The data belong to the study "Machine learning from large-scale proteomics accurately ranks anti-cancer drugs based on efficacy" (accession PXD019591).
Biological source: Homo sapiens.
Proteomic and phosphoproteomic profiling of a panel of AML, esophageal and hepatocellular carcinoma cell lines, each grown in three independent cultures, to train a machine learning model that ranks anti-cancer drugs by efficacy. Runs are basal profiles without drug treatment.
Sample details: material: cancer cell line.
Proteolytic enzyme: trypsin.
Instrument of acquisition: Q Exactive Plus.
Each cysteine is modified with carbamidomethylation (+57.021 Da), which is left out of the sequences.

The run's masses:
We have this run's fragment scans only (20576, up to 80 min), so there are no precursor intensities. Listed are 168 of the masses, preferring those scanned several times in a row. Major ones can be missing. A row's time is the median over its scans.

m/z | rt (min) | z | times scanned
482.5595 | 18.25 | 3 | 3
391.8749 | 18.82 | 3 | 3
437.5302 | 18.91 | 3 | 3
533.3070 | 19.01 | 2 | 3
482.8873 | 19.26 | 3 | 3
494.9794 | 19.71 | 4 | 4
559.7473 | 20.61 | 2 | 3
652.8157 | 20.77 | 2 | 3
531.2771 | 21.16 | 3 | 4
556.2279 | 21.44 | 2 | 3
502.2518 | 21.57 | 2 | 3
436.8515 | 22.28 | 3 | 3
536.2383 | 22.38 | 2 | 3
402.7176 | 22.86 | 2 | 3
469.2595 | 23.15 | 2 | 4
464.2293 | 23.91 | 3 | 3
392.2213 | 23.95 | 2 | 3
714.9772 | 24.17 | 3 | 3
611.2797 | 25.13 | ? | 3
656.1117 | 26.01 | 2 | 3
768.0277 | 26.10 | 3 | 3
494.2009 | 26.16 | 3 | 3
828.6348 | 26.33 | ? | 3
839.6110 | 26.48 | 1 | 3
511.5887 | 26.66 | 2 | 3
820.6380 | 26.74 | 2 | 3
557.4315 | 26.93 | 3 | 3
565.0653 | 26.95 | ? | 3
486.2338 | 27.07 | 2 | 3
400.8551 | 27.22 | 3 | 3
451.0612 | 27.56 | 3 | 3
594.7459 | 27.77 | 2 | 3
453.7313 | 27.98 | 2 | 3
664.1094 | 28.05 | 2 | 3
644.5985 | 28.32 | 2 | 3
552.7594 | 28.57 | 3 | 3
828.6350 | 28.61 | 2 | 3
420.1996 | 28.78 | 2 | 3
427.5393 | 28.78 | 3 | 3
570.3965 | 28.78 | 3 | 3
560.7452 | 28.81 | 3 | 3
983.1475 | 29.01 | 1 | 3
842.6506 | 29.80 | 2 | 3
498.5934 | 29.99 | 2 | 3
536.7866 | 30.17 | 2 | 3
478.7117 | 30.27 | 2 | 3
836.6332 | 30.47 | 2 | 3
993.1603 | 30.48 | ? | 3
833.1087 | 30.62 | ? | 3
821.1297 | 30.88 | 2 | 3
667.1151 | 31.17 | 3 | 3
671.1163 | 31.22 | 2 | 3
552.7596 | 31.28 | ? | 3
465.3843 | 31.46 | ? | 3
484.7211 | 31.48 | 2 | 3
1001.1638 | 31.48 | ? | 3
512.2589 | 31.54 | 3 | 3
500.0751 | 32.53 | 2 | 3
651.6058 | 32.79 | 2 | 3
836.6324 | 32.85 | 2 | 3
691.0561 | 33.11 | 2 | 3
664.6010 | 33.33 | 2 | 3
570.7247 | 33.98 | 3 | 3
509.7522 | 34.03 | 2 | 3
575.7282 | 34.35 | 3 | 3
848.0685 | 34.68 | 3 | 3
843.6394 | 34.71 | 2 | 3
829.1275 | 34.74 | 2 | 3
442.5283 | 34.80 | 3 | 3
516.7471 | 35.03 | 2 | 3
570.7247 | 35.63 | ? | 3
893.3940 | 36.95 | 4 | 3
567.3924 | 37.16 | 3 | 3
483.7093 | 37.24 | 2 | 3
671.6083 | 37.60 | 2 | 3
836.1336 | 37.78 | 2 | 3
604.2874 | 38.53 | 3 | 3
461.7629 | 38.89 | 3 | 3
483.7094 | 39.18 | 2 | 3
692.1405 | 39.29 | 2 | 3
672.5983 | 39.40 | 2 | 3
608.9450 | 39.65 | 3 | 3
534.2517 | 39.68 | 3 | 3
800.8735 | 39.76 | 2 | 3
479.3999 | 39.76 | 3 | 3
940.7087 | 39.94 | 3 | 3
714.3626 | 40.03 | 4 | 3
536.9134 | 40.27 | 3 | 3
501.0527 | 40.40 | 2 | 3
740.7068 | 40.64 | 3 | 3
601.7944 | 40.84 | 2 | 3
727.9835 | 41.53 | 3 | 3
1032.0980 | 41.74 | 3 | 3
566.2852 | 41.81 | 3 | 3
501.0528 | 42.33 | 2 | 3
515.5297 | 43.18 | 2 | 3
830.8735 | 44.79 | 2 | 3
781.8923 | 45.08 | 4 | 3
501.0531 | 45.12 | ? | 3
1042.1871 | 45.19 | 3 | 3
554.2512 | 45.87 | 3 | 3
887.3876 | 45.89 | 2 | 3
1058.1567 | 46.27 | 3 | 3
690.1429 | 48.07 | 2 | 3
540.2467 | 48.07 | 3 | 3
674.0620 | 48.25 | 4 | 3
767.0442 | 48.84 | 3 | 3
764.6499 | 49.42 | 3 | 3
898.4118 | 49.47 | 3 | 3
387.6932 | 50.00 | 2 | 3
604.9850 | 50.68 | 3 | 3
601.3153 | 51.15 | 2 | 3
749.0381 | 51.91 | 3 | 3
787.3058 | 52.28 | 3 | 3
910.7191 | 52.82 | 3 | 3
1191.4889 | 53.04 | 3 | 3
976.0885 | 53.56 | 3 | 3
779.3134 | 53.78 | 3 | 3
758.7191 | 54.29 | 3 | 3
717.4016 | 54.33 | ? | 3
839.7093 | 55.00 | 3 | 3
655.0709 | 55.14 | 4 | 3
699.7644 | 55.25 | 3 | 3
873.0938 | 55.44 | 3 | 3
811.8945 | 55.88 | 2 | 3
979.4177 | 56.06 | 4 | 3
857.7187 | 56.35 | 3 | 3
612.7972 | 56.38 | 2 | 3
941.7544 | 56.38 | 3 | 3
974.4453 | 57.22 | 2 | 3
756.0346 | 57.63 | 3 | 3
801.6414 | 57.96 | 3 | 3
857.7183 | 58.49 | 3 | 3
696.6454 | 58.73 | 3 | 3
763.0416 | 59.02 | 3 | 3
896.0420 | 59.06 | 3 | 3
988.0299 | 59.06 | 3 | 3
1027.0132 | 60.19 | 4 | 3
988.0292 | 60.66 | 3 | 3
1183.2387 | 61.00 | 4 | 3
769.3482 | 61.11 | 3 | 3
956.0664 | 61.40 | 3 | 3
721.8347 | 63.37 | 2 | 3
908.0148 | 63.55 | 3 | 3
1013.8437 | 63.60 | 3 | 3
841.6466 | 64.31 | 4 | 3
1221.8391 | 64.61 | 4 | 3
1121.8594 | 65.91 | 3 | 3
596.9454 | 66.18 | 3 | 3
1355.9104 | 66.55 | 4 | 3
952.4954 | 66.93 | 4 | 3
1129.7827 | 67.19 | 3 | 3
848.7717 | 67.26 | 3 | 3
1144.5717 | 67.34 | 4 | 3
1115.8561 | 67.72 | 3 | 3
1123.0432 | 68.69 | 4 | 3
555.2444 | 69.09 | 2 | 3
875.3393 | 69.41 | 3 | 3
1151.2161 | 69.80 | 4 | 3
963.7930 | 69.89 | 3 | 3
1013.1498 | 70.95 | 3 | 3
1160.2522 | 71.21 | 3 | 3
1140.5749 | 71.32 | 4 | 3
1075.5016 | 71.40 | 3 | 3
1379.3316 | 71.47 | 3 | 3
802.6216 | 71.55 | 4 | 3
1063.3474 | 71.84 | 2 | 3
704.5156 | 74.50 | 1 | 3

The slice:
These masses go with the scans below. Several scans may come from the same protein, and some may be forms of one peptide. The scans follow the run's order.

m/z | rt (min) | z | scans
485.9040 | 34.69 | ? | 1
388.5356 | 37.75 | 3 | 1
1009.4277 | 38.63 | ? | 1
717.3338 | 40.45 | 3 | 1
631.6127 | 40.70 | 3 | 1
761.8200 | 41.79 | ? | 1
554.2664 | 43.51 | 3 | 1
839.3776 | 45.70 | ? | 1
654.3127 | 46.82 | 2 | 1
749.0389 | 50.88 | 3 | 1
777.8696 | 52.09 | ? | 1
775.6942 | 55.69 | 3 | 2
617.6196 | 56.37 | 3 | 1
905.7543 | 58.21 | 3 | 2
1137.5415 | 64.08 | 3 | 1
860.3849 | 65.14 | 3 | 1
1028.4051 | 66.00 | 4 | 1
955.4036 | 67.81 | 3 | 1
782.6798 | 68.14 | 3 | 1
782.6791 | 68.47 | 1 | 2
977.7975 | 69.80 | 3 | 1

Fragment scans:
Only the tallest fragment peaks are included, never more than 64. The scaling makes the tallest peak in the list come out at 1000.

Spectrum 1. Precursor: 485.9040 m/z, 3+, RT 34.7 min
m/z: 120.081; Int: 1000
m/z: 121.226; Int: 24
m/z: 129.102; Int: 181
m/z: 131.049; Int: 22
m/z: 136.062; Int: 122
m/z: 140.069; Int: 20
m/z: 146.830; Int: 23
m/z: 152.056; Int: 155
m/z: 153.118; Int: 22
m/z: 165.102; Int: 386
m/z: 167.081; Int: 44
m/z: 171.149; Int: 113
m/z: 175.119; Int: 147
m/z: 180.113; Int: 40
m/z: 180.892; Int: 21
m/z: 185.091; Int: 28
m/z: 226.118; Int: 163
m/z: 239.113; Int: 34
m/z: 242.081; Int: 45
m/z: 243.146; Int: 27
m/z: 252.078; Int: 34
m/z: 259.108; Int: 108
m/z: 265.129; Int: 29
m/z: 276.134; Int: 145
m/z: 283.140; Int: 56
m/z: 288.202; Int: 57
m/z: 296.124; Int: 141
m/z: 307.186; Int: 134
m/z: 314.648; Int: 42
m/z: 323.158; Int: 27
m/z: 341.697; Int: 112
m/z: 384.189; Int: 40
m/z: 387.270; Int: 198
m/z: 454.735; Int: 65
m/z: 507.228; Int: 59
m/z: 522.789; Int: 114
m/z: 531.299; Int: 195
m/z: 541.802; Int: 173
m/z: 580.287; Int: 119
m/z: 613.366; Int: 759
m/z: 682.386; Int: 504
Assigned peaks: 175.119 y1 +R, 288.202 y2 +L, 387.270 y3 +V, 613.366 y5 +PE, 307.186 y5^2, 454.735 y7^2 +KS(ph), 276.134 b2 +FQ, 682.386 y6-98, 341.697 y6-98^2, 541.802 y10-98^2, 259.108 b2-17, 243.146 internal NK, 120.081 F immonium
Assignment: FQTGNKS(ph)PEVLR
Estimated probability: 0.99
Source protein: Chloride channel CLIC-like protein 1 (CLCC1, Q96S66)

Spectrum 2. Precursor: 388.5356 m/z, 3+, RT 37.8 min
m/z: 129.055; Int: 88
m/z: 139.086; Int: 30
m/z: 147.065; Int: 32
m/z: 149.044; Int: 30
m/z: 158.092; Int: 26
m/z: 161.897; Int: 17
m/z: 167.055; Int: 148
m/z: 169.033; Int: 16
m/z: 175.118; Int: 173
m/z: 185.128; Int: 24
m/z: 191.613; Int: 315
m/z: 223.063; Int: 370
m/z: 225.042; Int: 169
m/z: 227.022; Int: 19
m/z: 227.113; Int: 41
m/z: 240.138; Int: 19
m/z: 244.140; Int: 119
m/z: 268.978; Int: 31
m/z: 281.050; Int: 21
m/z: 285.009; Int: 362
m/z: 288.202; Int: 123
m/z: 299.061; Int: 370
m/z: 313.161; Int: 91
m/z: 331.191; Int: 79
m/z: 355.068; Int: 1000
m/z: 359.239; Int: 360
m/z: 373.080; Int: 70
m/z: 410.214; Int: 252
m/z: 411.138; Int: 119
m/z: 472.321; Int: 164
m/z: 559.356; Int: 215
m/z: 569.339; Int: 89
Assigned peaks: 175.118 y1 +R, 288.202 y2 +L, 359.239 y3 +A, 472.321 y4 +L, 559.356 y5 +S, 244.140 b2 +SR, 411.138 b3 +S(ph), 158.092 y1-17, 227.113 b2-17, 313.161 b3-98, 410.214 b4-98
Assignment: SRS(ph)PPSLALR
Estimated probability: 0.99
Source protein: Rho guanine nucleotide exchange factor 11 (ARHGEF11, O15085)

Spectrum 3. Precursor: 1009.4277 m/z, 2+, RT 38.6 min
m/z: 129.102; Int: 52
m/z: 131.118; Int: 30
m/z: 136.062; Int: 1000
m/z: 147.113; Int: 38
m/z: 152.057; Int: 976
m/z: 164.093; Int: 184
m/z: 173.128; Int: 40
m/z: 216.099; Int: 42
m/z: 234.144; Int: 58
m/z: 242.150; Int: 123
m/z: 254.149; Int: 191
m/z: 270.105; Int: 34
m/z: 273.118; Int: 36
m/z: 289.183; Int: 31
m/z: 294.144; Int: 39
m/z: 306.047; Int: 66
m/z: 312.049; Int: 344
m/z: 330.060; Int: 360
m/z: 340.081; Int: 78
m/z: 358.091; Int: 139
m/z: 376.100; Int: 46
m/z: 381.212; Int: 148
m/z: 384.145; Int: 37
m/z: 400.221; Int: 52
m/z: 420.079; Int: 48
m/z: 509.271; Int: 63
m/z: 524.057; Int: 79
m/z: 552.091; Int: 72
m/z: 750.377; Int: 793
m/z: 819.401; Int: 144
Assigned peaks: 147.113 y1 +K, 234.144 y2 +S, 381.212 y3 +F, 509.271 y4 +Q, 750.377 y7 +PGS, 400.221 b4, 129.102 y1-18, 819.401 y8-98, 254.149 b3-18, 273.118 internal QSG
Assignment: ASLQSGQEGAGDS(ph)PGSQFSK
Estimated probability: 0.90
Source protein: Forkhead box protein O1 (FOXO1, Q12778)

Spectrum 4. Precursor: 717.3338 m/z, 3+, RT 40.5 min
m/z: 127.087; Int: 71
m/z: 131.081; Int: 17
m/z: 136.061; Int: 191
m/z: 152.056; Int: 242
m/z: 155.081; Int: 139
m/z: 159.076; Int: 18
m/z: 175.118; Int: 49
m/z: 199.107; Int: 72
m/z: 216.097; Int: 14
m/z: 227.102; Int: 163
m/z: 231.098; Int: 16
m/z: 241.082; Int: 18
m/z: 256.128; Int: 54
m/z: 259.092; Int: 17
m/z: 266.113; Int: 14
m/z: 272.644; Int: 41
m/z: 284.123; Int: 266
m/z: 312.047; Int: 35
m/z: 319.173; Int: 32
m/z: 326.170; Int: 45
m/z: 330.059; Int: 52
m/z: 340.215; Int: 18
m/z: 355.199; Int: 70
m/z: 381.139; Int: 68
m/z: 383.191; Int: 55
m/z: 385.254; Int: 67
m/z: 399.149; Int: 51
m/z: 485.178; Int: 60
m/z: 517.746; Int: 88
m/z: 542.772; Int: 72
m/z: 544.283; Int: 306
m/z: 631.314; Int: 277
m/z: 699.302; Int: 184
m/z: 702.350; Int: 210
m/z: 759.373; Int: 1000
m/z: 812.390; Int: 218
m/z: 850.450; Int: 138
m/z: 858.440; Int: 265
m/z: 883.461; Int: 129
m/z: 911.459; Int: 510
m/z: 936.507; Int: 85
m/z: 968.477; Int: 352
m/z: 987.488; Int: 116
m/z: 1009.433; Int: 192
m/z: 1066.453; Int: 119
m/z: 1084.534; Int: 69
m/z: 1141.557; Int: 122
Assigned peaks: 175.118 y1 +R, 319.173 y3 +SG, 544.283 y5 +PQ, 272.644 y5^2, 631.314 y6 +S, 702.350 y7 +A, 759.373 y8 +G, 858.440 y9 +V, 987.488 y10 +E, 1084.534 y11 +P, 542.772 y11^2, 1141.557 y12 +G, 159.076 b2 +SA, 1009.433 b9, 1066.453 b10 +G, 699.302 b7-98, 812.390 b8-98, 911.459 b9-98, 968.477 b10-98, 131.081 a2, 127.087 internal GP-28, 155.081 internal GP, 199.107 internal PE-28, 216.097 internal QS, 227.102 internal PE, 256.128 internal ASP, 266.113 internal GPE-18, 284.123 internal GPE, 326.170 internal PEV, 383.191 internal VGPE
Assignment: SAAS(ph)REDLVGPEVGASPQSGR
Estimated probability: 0.80
Competing matches: S(ph)AASREDLVGPEVGASPQSGR [0.20]
The doubt is over which residue is modified.
Source protein: Ras-specific guanine nucleotide-releasing factor RalGPS2 (RALGPS2, Q86X27)

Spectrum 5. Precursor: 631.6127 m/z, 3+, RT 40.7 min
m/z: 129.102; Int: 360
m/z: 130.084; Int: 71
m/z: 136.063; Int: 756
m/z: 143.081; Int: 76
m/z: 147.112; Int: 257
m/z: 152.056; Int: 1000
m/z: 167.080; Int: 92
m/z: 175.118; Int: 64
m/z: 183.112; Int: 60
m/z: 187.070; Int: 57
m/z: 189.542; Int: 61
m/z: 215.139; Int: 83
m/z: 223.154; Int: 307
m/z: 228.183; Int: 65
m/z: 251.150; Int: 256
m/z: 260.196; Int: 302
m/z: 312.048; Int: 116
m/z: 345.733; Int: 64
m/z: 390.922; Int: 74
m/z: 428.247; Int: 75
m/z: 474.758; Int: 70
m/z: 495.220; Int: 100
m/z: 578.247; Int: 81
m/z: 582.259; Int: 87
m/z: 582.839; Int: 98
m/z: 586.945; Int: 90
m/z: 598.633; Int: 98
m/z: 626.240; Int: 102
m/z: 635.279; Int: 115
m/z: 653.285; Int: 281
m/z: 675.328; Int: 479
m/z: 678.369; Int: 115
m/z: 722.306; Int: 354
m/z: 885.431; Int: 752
Assigned peaks: 147.112 y1 +K, 260.196 y2 +L, 675.328 y6, 251.150 b2 +HI, 495.220 b4 +ED, 653.285 b6 +TG, 129.102 y1-18, 130.084 y1-17, 635.279 b6-18, 722.306 b7-18, 223.154 a2
Assignment: HIEDTGST(ph)PSIGENDLK
Estimated probability: 0.60
Competing matches: HIEDTGS(ph)TPSIGENDLK [0.15]; HIEDTGSTPS(ph)IGENDLK [0.10]
The doubt is over which residue is modified.
Source protein: Rapamycin-insensitive companion of mTOR (RICTOR, Q6R327)

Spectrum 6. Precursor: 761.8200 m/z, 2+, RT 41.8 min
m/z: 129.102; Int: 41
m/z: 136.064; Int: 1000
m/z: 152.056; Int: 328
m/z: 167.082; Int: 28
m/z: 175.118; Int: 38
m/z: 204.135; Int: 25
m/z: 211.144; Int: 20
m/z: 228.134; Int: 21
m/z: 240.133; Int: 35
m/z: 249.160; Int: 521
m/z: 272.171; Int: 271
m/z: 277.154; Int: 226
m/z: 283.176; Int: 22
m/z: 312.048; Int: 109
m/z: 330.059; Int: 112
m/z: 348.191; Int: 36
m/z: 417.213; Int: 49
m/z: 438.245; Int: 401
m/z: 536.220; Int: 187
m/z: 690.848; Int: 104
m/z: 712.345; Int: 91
Assigned peaks: 175.118 y1 +R, 272.171 y2 +P, 536.220 y4 +PS(ph), 277.154 b2 +YI, 348.191 b3 +A, 438.245 y4-98, 417.213 b4-98, 249.160 a2, 228.134 internal VQ
Assignment: YIAS(ph)VQGSTPS(ph)PR
Estimated probability: 0.75
Competing matches: YIASVQGST(ph)PS(ph)PR [0.10]; YIASVQGS(ph)TPS(ph)PR [0.10]
The doubt is over which residue is modified.
Source protein: E3 SUMO-protein ligase RanBP2 (RANBP2, P49792)

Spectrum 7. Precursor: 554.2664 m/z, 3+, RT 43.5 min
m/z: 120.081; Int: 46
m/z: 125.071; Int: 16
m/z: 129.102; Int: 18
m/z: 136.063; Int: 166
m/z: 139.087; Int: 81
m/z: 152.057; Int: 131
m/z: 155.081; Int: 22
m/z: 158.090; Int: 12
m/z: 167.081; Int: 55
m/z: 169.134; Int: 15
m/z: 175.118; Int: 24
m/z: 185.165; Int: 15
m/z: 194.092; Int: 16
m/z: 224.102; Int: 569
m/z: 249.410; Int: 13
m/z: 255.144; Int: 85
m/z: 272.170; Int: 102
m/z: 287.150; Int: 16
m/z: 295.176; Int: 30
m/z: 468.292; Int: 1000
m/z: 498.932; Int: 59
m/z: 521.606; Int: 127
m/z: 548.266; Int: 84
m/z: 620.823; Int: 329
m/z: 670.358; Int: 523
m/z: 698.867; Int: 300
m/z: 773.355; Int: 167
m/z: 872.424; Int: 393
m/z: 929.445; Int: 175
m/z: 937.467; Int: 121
Assigned peaks: 175.118 y1 +R, 272.170 y2 +P, 468.292 y4 +PV, 937.467 y8, 620.823 y10^2 +FR, 670.358 y11^2 +V, 698.867 y12^2 +G, 158.090 y1-17, 255.144 y2-17, 167.081 b2-98, 224.102 b3-98, 521.606 prec-98^3, 548.266 prec-18^3, 155.081 internal PG, 120.081 F immonium
Assignment: S(ph)PGVFRPEQDPVPR
Estimated probability: 0.99
Source protein: Nonsense-mediated mRNA decay factor SMG7 (SMG7, Q92540)

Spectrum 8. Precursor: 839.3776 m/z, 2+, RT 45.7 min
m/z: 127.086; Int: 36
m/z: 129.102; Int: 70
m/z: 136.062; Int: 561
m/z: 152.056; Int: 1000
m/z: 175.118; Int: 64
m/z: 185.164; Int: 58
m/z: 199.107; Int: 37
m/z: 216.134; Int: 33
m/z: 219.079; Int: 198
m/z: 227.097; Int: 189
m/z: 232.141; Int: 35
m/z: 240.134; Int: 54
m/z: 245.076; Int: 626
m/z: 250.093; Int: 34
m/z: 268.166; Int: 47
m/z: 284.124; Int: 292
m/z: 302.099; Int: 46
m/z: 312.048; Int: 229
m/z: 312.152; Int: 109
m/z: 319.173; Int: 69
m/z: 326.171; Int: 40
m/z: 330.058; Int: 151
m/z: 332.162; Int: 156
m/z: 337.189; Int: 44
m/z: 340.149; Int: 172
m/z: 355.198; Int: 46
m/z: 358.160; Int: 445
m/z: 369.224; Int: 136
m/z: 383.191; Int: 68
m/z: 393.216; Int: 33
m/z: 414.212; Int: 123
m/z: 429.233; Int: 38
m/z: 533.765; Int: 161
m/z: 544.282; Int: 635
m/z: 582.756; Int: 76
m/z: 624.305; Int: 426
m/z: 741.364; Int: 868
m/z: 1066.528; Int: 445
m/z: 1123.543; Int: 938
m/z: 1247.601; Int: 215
Assigned peaks: 175.118 y1 +R, 232.141 y2 +G, 319.173 y3 +S, 544.282 y5 +PQ, 582.756 y11^2, 245.076 b2 +ED, 358.160 b3 +L, 741.364 y8-98, 1066.528 y11-98, 533.765 y11-98^2, 1123.543 y12-98, 340.149 b3-18, 284.124 internal GPE, 326.171 internal PEV, 383.191 internal VGPE
Assignment: EDLVGPEVGAS(ph)PQSGR
Estimated probability: 0.99
Source protein: Ras-specific guanine nucleotide-releasing factor RalGPS2 (RALGPS2, Q86X27)

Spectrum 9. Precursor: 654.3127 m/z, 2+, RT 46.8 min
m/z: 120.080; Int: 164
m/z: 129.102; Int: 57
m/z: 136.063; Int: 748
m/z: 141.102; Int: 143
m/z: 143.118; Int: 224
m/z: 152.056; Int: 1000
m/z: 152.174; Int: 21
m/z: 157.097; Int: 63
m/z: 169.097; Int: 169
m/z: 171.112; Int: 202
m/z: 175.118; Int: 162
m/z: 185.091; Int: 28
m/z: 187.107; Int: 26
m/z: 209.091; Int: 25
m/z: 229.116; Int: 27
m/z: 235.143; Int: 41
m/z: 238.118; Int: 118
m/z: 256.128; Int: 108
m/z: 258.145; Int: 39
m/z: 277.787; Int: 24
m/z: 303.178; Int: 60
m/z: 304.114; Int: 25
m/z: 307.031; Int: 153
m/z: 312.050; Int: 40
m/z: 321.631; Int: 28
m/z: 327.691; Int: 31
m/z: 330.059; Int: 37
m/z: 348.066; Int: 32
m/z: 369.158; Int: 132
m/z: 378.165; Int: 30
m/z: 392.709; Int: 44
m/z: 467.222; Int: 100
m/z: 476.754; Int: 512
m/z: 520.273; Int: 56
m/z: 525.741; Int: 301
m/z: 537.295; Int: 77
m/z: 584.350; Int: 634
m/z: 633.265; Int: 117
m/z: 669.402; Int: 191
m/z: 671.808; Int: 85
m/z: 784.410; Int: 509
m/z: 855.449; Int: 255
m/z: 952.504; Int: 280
Assigned peaks: 175.118 y1 +R, 303.178 y2 +Q, 584.350 y5 +PAL, 525.741 y9^2, 171.112 b2 +GL, 258.145 b3 +S, 784.410 y7-98, 392.709 y7-98^2, 855.449 y8-98, 952.504 y9-98, 476.754 y9-98^2, 520.273 y10-98^2, 143.118 a2, 141.102 internal PA-28, 157.097 internal SP-28, 169.097 internal PA, 185.091 internal SP, 238.118 internal SPA-18, 256.128 internal SPA
Assignment: GLSPAMS(ph)PALQR
Estimated probability: 0.99
Source protein: Splicing factor ESS-2 homolog (ESS2, Q96DF8)

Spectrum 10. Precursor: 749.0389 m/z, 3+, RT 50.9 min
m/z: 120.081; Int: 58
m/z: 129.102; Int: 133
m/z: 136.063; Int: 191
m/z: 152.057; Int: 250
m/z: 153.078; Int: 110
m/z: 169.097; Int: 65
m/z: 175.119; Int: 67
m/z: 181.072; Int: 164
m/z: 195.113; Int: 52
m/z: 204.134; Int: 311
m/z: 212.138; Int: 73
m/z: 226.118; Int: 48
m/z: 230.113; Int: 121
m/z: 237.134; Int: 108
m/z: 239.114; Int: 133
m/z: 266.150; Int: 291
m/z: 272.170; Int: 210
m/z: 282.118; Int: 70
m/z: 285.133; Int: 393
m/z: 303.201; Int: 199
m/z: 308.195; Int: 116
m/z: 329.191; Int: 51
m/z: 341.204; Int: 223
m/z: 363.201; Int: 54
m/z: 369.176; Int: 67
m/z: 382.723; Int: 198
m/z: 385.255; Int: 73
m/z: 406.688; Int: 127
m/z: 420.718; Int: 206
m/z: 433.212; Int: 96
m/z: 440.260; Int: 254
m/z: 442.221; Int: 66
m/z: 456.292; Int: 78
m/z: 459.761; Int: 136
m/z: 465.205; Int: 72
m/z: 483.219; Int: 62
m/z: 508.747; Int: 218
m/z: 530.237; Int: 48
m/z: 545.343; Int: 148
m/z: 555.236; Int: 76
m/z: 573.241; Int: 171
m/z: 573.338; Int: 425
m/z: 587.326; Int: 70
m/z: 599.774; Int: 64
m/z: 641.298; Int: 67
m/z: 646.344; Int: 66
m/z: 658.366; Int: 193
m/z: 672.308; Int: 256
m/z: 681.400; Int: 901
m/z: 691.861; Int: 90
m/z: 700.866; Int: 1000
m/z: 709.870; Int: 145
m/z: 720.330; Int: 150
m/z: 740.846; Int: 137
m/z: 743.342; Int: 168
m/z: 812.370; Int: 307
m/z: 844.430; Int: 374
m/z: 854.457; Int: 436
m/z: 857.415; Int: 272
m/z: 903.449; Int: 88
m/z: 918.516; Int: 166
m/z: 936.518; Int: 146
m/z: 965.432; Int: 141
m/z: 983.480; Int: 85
Assigned peaks: 175.119 y1 +R, 272.170 y2 +P, 385.255 y3 +L, 456.292 y4 +A, 681.400 y6 +PQ, 341.204 y6^2, 508.747 y9^2 +PGT(ph), 903.449 y18^2, 369.176 b4, 382.723 y7-98^2, 918.516 y9-98, 459.761 y9-98^2, 700.866 y15-98^2, 740.846 y15-18^2, 854.457 y18-98^2, 266.150 internal PPA, 308.195 internal PPL, 363.201 internal PPAP, 483.219 internal PPGSGS, 573.338 internal PPAPPL
Assignment: SSPPAPPLPPGSGSPGT(ph)PQALPR
Estimated probability: 0.80
Competing matches: SSPPAPPLPPGSGS(ph)PGTPQALPR [0.10]
The doubt is over which residue is modified.
Source protein: SH3 domain-binding protein 1 (SH3BP1, Q9Y3L3)

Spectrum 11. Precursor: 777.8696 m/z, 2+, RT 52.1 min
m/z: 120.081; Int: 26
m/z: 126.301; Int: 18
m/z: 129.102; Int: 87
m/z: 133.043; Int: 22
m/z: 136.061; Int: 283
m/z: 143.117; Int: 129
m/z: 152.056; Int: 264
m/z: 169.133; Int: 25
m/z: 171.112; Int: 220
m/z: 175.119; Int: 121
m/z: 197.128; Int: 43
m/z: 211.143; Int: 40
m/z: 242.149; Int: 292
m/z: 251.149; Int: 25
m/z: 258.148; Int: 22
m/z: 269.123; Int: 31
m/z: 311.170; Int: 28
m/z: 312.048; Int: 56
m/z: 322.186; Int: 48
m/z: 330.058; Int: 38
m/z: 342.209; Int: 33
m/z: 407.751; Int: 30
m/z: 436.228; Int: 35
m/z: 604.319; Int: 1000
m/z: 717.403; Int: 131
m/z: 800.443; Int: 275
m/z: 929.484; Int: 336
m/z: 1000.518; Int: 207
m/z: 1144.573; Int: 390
Assigned peaks: 175.119 y1 +R, 322.186 y2 +F, 436.228 y3 +N, 604.319 y5 +PA, 717.403 y6 +L, 171.112 b2 +GL, 242.149 b3 +A, 800.443 y7-98, 929.484 y8-98, 1000.518 y9-98, 1144.573 y11-98, 143.117 a2, 211.143 internal LP, 120.081 F immonium
Assignment: GLAAGSAET(ph)LPANFR
Estimated probability: 0.99
Source protein: Liprin-alpha-1 (PPFIA1, Q13136)

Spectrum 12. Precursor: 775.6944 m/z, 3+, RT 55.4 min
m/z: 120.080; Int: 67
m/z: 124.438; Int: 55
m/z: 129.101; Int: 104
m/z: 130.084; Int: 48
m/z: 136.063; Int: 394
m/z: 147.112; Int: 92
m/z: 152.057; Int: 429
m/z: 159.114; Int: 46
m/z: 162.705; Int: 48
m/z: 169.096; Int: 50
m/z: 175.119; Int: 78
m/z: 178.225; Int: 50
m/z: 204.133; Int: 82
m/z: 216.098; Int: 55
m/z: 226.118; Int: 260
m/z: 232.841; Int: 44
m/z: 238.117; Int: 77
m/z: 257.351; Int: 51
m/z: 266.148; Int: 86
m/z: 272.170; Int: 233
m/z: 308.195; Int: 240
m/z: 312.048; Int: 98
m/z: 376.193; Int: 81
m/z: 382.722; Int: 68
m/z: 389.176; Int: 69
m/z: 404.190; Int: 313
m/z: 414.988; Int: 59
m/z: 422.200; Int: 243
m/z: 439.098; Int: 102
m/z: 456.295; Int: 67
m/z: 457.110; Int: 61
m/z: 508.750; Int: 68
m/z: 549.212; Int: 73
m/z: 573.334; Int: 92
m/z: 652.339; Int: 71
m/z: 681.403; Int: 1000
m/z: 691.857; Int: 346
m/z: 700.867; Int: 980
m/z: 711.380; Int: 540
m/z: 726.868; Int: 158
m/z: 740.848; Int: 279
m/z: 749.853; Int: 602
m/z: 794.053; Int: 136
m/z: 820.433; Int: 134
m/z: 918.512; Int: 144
Assigned peaks: 175.119 y1 +R, 272.170 y2 +P, 456.295 y4 +AL, 681.403 y6 +PQ, 508.750 y9^2 +PGT(ph), 749.853 y15^2, 382.722 y7-98^2, 918.512 y9-98, 652.339 y14-98^2, 700.867 y15-98^2, 740.848 y15-18^2, 422.200 b5-98, 169.096 internal PA, 226.118 internal PQ, 266.148 internal PPA, 308.195 internal PPL
Assignment: SS(ph)PPAPPLPPGSGSPGT(ph)PQALPR
Estimated probability: 0.65
Competing matches: S(ph)SPPAPPLPPGSGSPGT(ph)PQALPR [0.20]
The doubt is over which residue is modified.
Source protein: SH3 domain-binding protein 1 (SH3BP1, Q9Y3L3)

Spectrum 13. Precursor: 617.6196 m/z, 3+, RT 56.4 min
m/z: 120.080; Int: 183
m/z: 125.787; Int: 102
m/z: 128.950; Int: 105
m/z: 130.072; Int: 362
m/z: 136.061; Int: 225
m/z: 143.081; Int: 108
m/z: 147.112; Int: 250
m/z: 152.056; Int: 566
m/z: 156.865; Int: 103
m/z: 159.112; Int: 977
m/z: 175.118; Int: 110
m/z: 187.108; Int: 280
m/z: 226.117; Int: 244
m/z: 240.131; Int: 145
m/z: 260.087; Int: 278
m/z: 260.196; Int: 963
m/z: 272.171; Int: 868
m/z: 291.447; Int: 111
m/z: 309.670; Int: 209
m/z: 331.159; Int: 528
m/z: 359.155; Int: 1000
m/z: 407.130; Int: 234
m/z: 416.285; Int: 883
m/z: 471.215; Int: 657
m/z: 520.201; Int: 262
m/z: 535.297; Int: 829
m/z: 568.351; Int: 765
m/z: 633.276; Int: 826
Assigned peaks: 175.118 y1 +R, 272.171 y2 +P, 633.276 y5 +PPS(ph), 520.201 y8^2 +PQT(ph), 187.108 b2 +SV, 535.297 y5-98, 471.215 y8-98^2, 240.131 b3-18, 159.112 a2, 143.081 internal AA, 226.117 internal PQ, 407.130 internal PQT(ph)
Assignment: SVAAEGALLPQT(ph)PPS(ph)PR
Estimated probability: 0.90
Source protein: Ras-specific guanine nucleotide-releasing factor RalGPS2 (RALGPS2, Q86X27)

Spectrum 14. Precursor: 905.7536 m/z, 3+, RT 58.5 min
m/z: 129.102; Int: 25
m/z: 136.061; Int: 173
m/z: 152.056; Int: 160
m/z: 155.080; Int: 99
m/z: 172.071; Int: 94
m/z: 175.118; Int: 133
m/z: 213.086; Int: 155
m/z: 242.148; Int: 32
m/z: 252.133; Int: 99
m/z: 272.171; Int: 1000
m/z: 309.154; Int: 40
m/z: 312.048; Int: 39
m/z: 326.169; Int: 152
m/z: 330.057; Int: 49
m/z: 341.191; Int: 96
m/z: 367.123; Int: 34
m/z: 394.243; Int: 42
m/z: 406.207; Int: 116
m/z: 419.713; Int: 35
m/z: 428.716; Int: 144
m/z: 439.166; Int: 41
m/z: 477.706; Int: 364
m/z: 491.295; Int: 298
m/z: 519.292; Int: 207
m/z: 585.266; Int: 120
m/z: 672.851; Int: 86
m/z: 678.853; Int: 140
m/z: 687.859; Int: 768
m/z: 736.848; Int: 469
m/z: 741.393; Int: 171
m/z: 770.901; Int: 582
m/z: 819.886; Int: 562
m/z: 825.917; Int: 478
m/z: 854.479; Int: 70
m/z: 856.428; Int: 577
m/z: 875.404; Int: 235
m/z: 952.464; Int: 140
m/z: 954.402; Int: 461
Assigned peaks: 175.118 y1 +R, 272.171 y2 +P, 439.166 y3 +S(ph), 954.402 y8, 477.706 y8^2, 736.848 y14^2, 341.191 y3-98, 856.428 y8-98, 428.716 y8-98^2, 687.859 y14-98^2, 213.086 b2-18, 326.169 b3-18, 155.080 internal GP, 242.148 internal IQ, 252.133 internal PPG, 309.154 internal PGPG, 406.207 internal PPGPG, 519.292 internal PPGPGI
Assignment: ETIQGTGSWGPEPPGPGIPPAYSS(ph)PR
Estimated probability: 0.60
Source protein: Sentrin-specific protease 3 (SENP3, Q9H4L4), if the peptide is right

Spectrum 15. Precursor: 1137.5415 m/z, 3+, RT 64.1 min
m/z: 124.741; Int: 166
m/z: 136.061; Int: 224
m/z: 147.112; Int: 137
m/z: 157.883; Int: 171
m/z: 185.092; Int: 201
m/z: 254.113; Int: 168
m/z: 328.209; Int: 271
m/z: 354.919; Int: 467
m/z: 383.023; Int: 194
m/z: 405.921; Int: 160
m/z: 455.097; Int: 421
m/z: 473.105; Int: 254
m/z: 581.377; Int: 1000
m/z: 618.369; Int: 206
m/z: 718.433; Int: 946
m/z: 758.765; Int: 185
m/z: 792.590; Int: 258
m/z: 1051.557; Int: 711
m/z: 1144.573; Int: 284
Assigned peaks: 581.377 y5, 718.433 y6 +H, 1051.557 y19^2, 1144.573 y20^2 +W, 185.092 b2 +SP, 254.113 b3-18
Assignment: SPSMPS(ph)LNQTWPELNQSSEDTAIVHPVPIR
Estimated probability: 0.25
Competing matches: SPS(ph)MPSLNQTWPELNQSSEDTAIVHPVPIR [0.15]; S(ph)PSMPSLNQTWPELNQSSEDTAIVHPVPIR [0.10]; SPSMPSLNQT(ph)WPELNQSSEDTAIVHPVPIR [0.05]
The doubt is over which residue is modified.
Source protein: a variant or close relative of RalBP1-associated Eps domain-containing protein 1 (REPS1, Q96D71), if the peptide is right

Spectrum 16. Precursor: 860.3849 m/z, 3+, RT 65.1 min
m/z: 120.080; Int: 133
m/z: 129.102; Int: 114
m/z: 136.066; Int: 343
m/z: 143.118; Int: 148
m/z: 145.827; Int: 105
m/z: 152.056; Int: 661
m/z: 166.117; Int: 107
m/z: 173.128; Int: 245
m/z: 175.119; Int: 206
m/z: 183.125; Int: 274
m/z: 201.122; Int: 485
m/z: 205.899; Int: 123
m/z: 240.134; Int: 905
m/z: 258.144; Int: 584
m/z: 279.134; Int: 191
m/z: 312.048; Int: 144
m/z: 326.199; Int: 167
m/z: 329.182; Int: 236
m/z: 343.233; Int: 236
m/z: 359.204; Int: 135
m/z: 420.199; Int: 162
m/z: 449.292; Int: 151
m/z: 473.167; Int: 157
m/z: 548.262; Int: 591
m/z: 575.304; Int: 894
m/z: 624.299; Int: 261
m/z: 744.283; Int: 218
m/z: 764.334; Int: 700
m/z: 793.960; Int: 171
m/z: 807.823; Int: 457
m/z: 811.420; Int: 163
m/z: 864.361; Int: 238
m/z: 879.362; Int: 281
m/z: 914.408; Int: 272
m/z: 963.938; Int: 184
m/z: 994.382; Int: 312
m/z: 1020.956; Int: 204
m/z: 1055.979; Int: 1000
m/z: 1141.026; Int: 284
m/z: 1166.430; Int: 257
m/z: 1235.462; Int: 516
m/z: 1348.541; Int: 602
Assigned peaks: 175.119 y1 +R, 420.199 y3 +NM, 548.262 y4 +Q, 764.334 y6 +TD, 879.362 y7 +D, 994.382 y8 +D, 1166.430 y10 +GD, 201.122 b2 +LS, 258.144 b3 +G, 1235.462 y11-98, 1348.541 y12-98, 807.823 y14-98^2, 864.361 y15-98^2, 1055.979 y19-98^2, 1141.026 y21-98^2, 240.134 b3-18, 173.128 a2, 329.182 internal SGLA
Assignment: LSGLANVVLHELS(ph)GDDDTDQNMR
Estimated probability: 0.99
Source protein: Golgin subfamily B member 1 (GOLGB1, Q14789)

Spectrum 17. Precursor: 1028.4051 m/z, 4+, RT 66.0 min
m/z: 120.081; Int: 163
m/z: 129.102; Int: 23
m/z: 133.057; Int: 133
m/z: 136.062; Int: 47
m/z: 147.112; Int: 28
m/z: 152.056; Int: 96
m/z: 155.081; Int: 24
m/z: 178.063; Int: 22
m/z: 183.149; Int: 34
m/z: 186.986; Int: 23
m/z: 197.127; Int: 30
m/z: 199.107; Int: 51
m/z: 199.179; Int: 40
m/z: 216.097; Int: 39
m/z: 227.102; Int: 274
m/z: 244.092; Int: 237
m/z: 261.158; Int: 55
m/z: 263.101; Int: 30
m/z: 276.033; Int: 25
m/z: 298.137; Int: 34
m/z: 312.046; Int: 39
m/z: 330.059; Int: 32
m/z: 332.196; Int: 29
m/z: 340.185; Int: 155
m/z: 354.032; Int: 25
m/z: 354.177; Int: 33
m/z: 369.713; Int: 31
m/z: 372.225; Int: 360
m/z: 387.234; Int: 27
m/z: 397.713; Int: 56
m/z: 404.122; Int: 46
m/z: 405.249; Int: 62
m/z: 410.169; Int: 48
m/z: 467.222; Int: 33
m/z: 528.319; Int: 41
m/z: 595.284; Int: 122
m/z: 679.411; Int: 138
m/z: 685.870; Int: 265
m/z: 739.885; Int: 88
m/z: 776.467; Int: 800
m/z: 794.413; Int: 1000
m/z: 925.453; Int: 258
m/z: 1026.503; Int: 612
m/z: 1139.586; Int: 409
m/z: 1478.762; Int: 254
Assigned peaks: 147.112 y1 +K, 794.413 y7, 397.713 y7^2, 925.453 y8 +M, 1026.503 y9 +T, 1139.586 y10 +I, 1478.762 y13 +PEI, 739.885 y13^2, 244.092 b2 +DQ, 404.122 b3 +C, 129.102 y1-18, 216.097 a2, 199.107 internal PE-28, 227.102 internal PE, 263.101 internal FD, 298.137 internal APE, 340.185 internal PEI, 410.169 internal FFD, 120.081 F immonium
Assignment: DQCCS(ph)GKGDMSDEDDENEFFDAPEIITMPENLGHK
Estimated probability: 0.30
Competing matches: DQCCSGKGDMS(ph)DEDDENEFFDAPEIITMPENLGHK [0.25]
The doubt is over which residue is modified.
Source protein: Oxysterol-binding protein 1 (OSBP, P22059), if the peptide is right

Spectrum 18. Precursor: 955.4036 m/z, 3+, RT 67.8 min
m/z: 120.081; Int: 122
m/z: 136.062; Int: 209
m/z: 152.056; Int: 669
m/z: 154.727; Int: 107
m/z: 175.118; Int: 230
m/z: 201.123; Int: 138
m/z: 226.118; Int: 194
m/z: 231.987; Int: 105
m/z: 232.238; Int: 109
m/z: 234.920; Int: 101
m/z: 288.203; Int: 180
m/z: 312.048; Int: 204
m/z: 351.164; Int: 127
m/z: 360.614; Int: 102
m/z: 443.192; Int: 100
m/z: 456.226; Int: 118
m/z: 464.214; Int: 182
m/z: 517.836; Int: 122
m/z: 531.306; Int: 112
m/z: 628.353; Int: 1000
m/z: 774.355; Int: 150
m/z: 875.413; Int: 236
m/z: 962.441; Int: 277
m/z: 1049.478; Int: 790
Assigned peaks: 175.118 y1 +R, 288.203 y2 +L, 531.306 y4 +GW, 628.353 y5 +P, 875.413 y7 +SC, 962.441 y8 +S, 1049.478 y9 +S
Assignment: GMEGLIS(ph)PTEAM(ox)GNSNGASSSCPGWLR isolated at M+2
Estimated probability: 0.40
Competing matches: GM(ox)EGLIS(ph)PTEAMGNSNGASSSCPGWLR isolated at M+2 [0.40]; GM(ox)EGLISPTEAMGNS(ph)NGASSSCPGWLR isolated at M+2 [0.05]
The doubt is over which residue is modified.
Source protein: Serine/threonine-protein kinase Nek9 (NEK9, Q8TD19)

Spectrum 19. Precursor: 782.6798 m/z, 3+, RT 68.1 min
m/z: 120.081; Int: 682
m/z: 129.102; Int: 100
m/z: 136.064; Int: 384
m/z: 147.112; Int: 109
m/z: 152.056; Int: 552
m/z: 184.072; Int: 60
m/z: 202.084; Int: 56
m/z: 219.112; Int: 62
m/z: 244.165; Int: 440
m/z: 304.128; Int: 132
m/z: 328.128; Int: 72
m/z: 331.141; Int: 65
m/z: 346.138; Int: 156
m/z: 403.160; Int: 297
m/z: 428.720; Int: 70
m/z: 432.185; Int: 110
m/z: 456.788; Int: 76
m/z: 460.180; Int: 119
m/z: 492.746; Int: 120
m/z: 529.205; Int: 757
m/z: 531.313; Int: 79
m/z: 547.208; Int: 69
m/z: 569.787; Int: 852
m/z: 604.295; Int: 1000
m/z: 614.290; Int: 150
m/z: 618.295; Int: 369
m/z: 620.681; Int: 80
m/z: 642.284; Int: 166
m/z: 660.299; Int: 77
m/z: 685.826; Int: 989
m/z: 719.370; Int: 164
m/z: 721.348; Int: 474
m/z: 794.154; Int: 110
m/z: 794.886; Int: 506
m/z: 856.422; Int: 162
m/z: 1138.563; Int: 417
Assigned peaks: 147.112 y1 +K, 244.165 y2 +P, 531.313 y5 +LSS, 719.370 y7 +GM, 856.422 y8 +H, 428.720 y8^2, 492.746 y10^2 +GA, 1138.563 y12 +PG, 569.787 y12^2, 346.138 b3 +(pyro)-QSF, 403.160 b4 +G, 460.180 b5 +G, 547.208 b6 +S, 660.299 b7 +L, 129.102 y1-18, 604.295 y13-98^2, 685.826 y14-98^2, 721.348 y15-98^2, 794.886 y16-98^2, 328.128 b3-18, 529.205 b6-18, 642.284 b7-18, 432.185 a5, 219.112 internal FA, 120.081 F immonium
Assignment: (pyro)-QSFGGSLFAYS(ph)PGGAHGMLSSPK
Estimated probability: 0.99
Source protein: AT-rich interactive domain-containing protein 3A (ARID3A, Q99856)

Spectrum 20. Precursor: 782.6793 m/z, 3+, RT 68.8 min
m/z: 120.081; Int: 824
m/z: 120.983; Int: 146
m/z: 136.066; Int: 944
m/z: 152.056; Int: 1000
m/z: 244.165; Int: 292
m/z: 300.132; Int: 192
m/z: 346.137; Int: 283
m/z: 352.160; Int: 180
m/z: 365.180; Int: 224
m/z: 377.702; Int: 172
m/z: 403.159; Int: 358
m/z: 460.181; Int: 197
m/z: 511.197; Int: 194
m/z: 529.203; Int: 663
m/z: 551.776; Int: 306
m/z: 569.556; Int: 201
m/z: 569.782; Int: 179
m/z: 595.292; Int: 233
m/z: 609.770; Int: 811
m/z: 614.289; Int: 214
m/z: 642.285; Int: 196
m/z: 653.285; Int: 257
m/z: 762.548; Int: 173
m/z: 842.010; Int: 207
Same precursor as scan 19. A modification may sit on another residue here, which would move the fragments between the two sites. Recurring here: that scan's b3, b4, b5 and y2.
Assigned peaks: 244.165 y2 +PK, 609.770 y12^2, 653.285 y13^2 +S, 346.137 b3 +(pyro)-QSF, 403.159 b4 +G, 460.181 b5 +G, 529.203 b6-18, 642.285 b7-18, 120.081 F immonium
Assignment: (pyro)-QSFGGSLFAYSPGGAHGMLSS(ph)PK
Estimated probability: 0.60
Competing matches: (pyro)-QSFGGSLFAYSPGGAHGMLS(ph)SPK [0.20]; (pyro)-QSFGGSLFAYS(ph)PGGAHGMLSSPK [0.05]
The doubt is over which residue is modified.
Source protein: AT-rich interactive domain-containing protein 3A (ARID3A, Q99856)

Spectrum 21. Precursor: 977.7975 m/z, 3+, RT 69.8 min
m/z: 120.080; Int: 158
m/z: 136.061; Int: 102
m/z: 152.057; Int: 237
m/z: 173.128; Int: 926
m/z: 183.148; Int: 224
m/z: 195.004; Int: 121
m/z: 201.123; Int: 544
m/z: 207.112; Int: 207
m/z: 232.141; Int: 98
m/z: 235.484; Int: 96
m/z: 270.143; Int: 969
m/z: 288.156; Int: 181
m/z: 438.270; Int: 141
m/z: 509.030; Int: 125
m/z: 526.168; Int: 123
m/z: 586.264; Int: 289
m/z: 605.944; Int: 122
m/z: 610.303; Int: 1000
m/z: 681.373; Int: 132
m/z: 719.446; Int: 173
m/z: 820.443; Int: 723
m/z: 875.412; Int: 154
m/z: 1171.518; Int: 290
Assigned peaks: 232.141 y2 +GR, 610.303 y6, 820.443 y8 +PL, 1171.518 y11 +PSS(ph), 586.264 y11^2, 201.123 b2 +SL, 288.156 b3 +S, 270.143 b3-18, 173.128 a2, 438.270 internal PILN, 120.080 F immonium
Assignment: SLSFPILNPALSQPS(ph)QPSS(ph)PLPGSHGR
Estimated probability: 0.30
Competing matches: SLSFPILNPALS(ph)QPSQPSS(ph)PLPGSHGR [0.20]
The doubt is over which residue is modified.
Source protein: RING finger protein 214 (RNF214, Q8ND24), if the peptide is right

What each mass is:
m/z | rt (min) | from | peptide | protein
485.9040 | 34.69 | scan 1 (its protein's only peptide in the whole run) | FQTGNKS(ph)PEVLR | CLCC1 (rests on one peptide)
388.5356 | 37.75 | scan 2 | SRS(ph)PPSLALR | ARHGEF11
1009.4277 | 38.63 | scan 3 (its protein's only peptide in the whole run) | ASLQSGQEGAGDS(ph)PGSQFSK | FOXO1 (rests on one peptide)
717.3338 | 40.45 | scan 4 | SAAS(ph)REDLVGPEVGASPQSGR (site uncertain) | RALGPS2
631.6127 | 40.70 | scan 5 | HIEDTGST(ph)PSIGENDLK (site uncertain) | RICTOR
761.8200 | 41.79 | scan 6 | YIAS(ph)VQGSTPS(ph)PR (site uncertain) | RANBP2
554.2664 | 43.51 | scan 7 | S(ph)PGVFRPEQDPVPR | SMG7
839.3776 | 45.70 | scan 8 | EDLVGPEVGAS(ph)PQSGR | RALGPS2
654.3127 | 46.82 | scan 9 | GLSPAMS(ph)PALQR | ESS2
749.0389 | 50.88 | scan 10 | SSPPAPPLPPGSGSPGT(ph)PQALPR (site uncertain) | SH3BP1
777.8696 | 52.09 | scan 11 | GLAAGSAET(ph)LPANFR | PPFIA1
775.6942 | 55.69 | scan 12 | SS(ph)PPAPPLPPGSGSPGT(ph)PQALPR (site uncertain) | SH3BP1
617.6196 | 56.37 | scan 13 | SVAAEGALLPQT(ph)PPS(ph)PR | RALGPS2
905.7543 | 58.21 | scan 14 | ETIQGTGSWGPEPPGPGIPPAYSS(ph)PR (uncertain) | SENP3, if the peptide is right
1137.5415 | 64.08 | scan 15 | SPSMPS(ph)LNQTWPELNQSSEDTAIVHPVPIR (only a guess) | a variant or close relative of REPS1, if the peptide is right
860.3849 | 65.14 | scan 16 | LSGLANVVLHELS(ph)GDDDTDQNMR | GOLGB1
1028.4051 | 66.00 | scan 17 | DQCCS(ph)GKGDMSDEDDENEFFDAPEIITMPENLGHK (only a guess) | OSBP, if the peptide is right
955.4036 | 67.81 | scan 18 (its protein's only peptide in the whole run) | GMEGLIS(ph)PTEAM(ox)GNSNGASSSCPGWLR isolated at M+2 (site uncertain) | NEK9 (rests on one peptide)
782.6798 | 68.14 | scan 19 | (pyro)-QSFGGSLFAYS(ph)PGGAHGMLSSPK | ARID3A
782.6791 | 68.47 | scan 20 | (pyro)-QSFGGSLFAYSPGGAHGMLSS(ph)PK (site uncertain) | ARID3A
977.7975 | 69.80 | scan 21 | SLSFPILNPALSQPS(ph)QPSS(ph)PLPGSHGR (only a guess) | RNF214, if the peptide is right

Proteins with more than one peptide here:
- Scans 4, 8 and 13: 3 peptides of Ras-specific guanine nucleotide-releasing factor RalGPS2 (RALGPS2, Q86X27). These scans cover residues 293-313 and 315-331 of its 583 residues.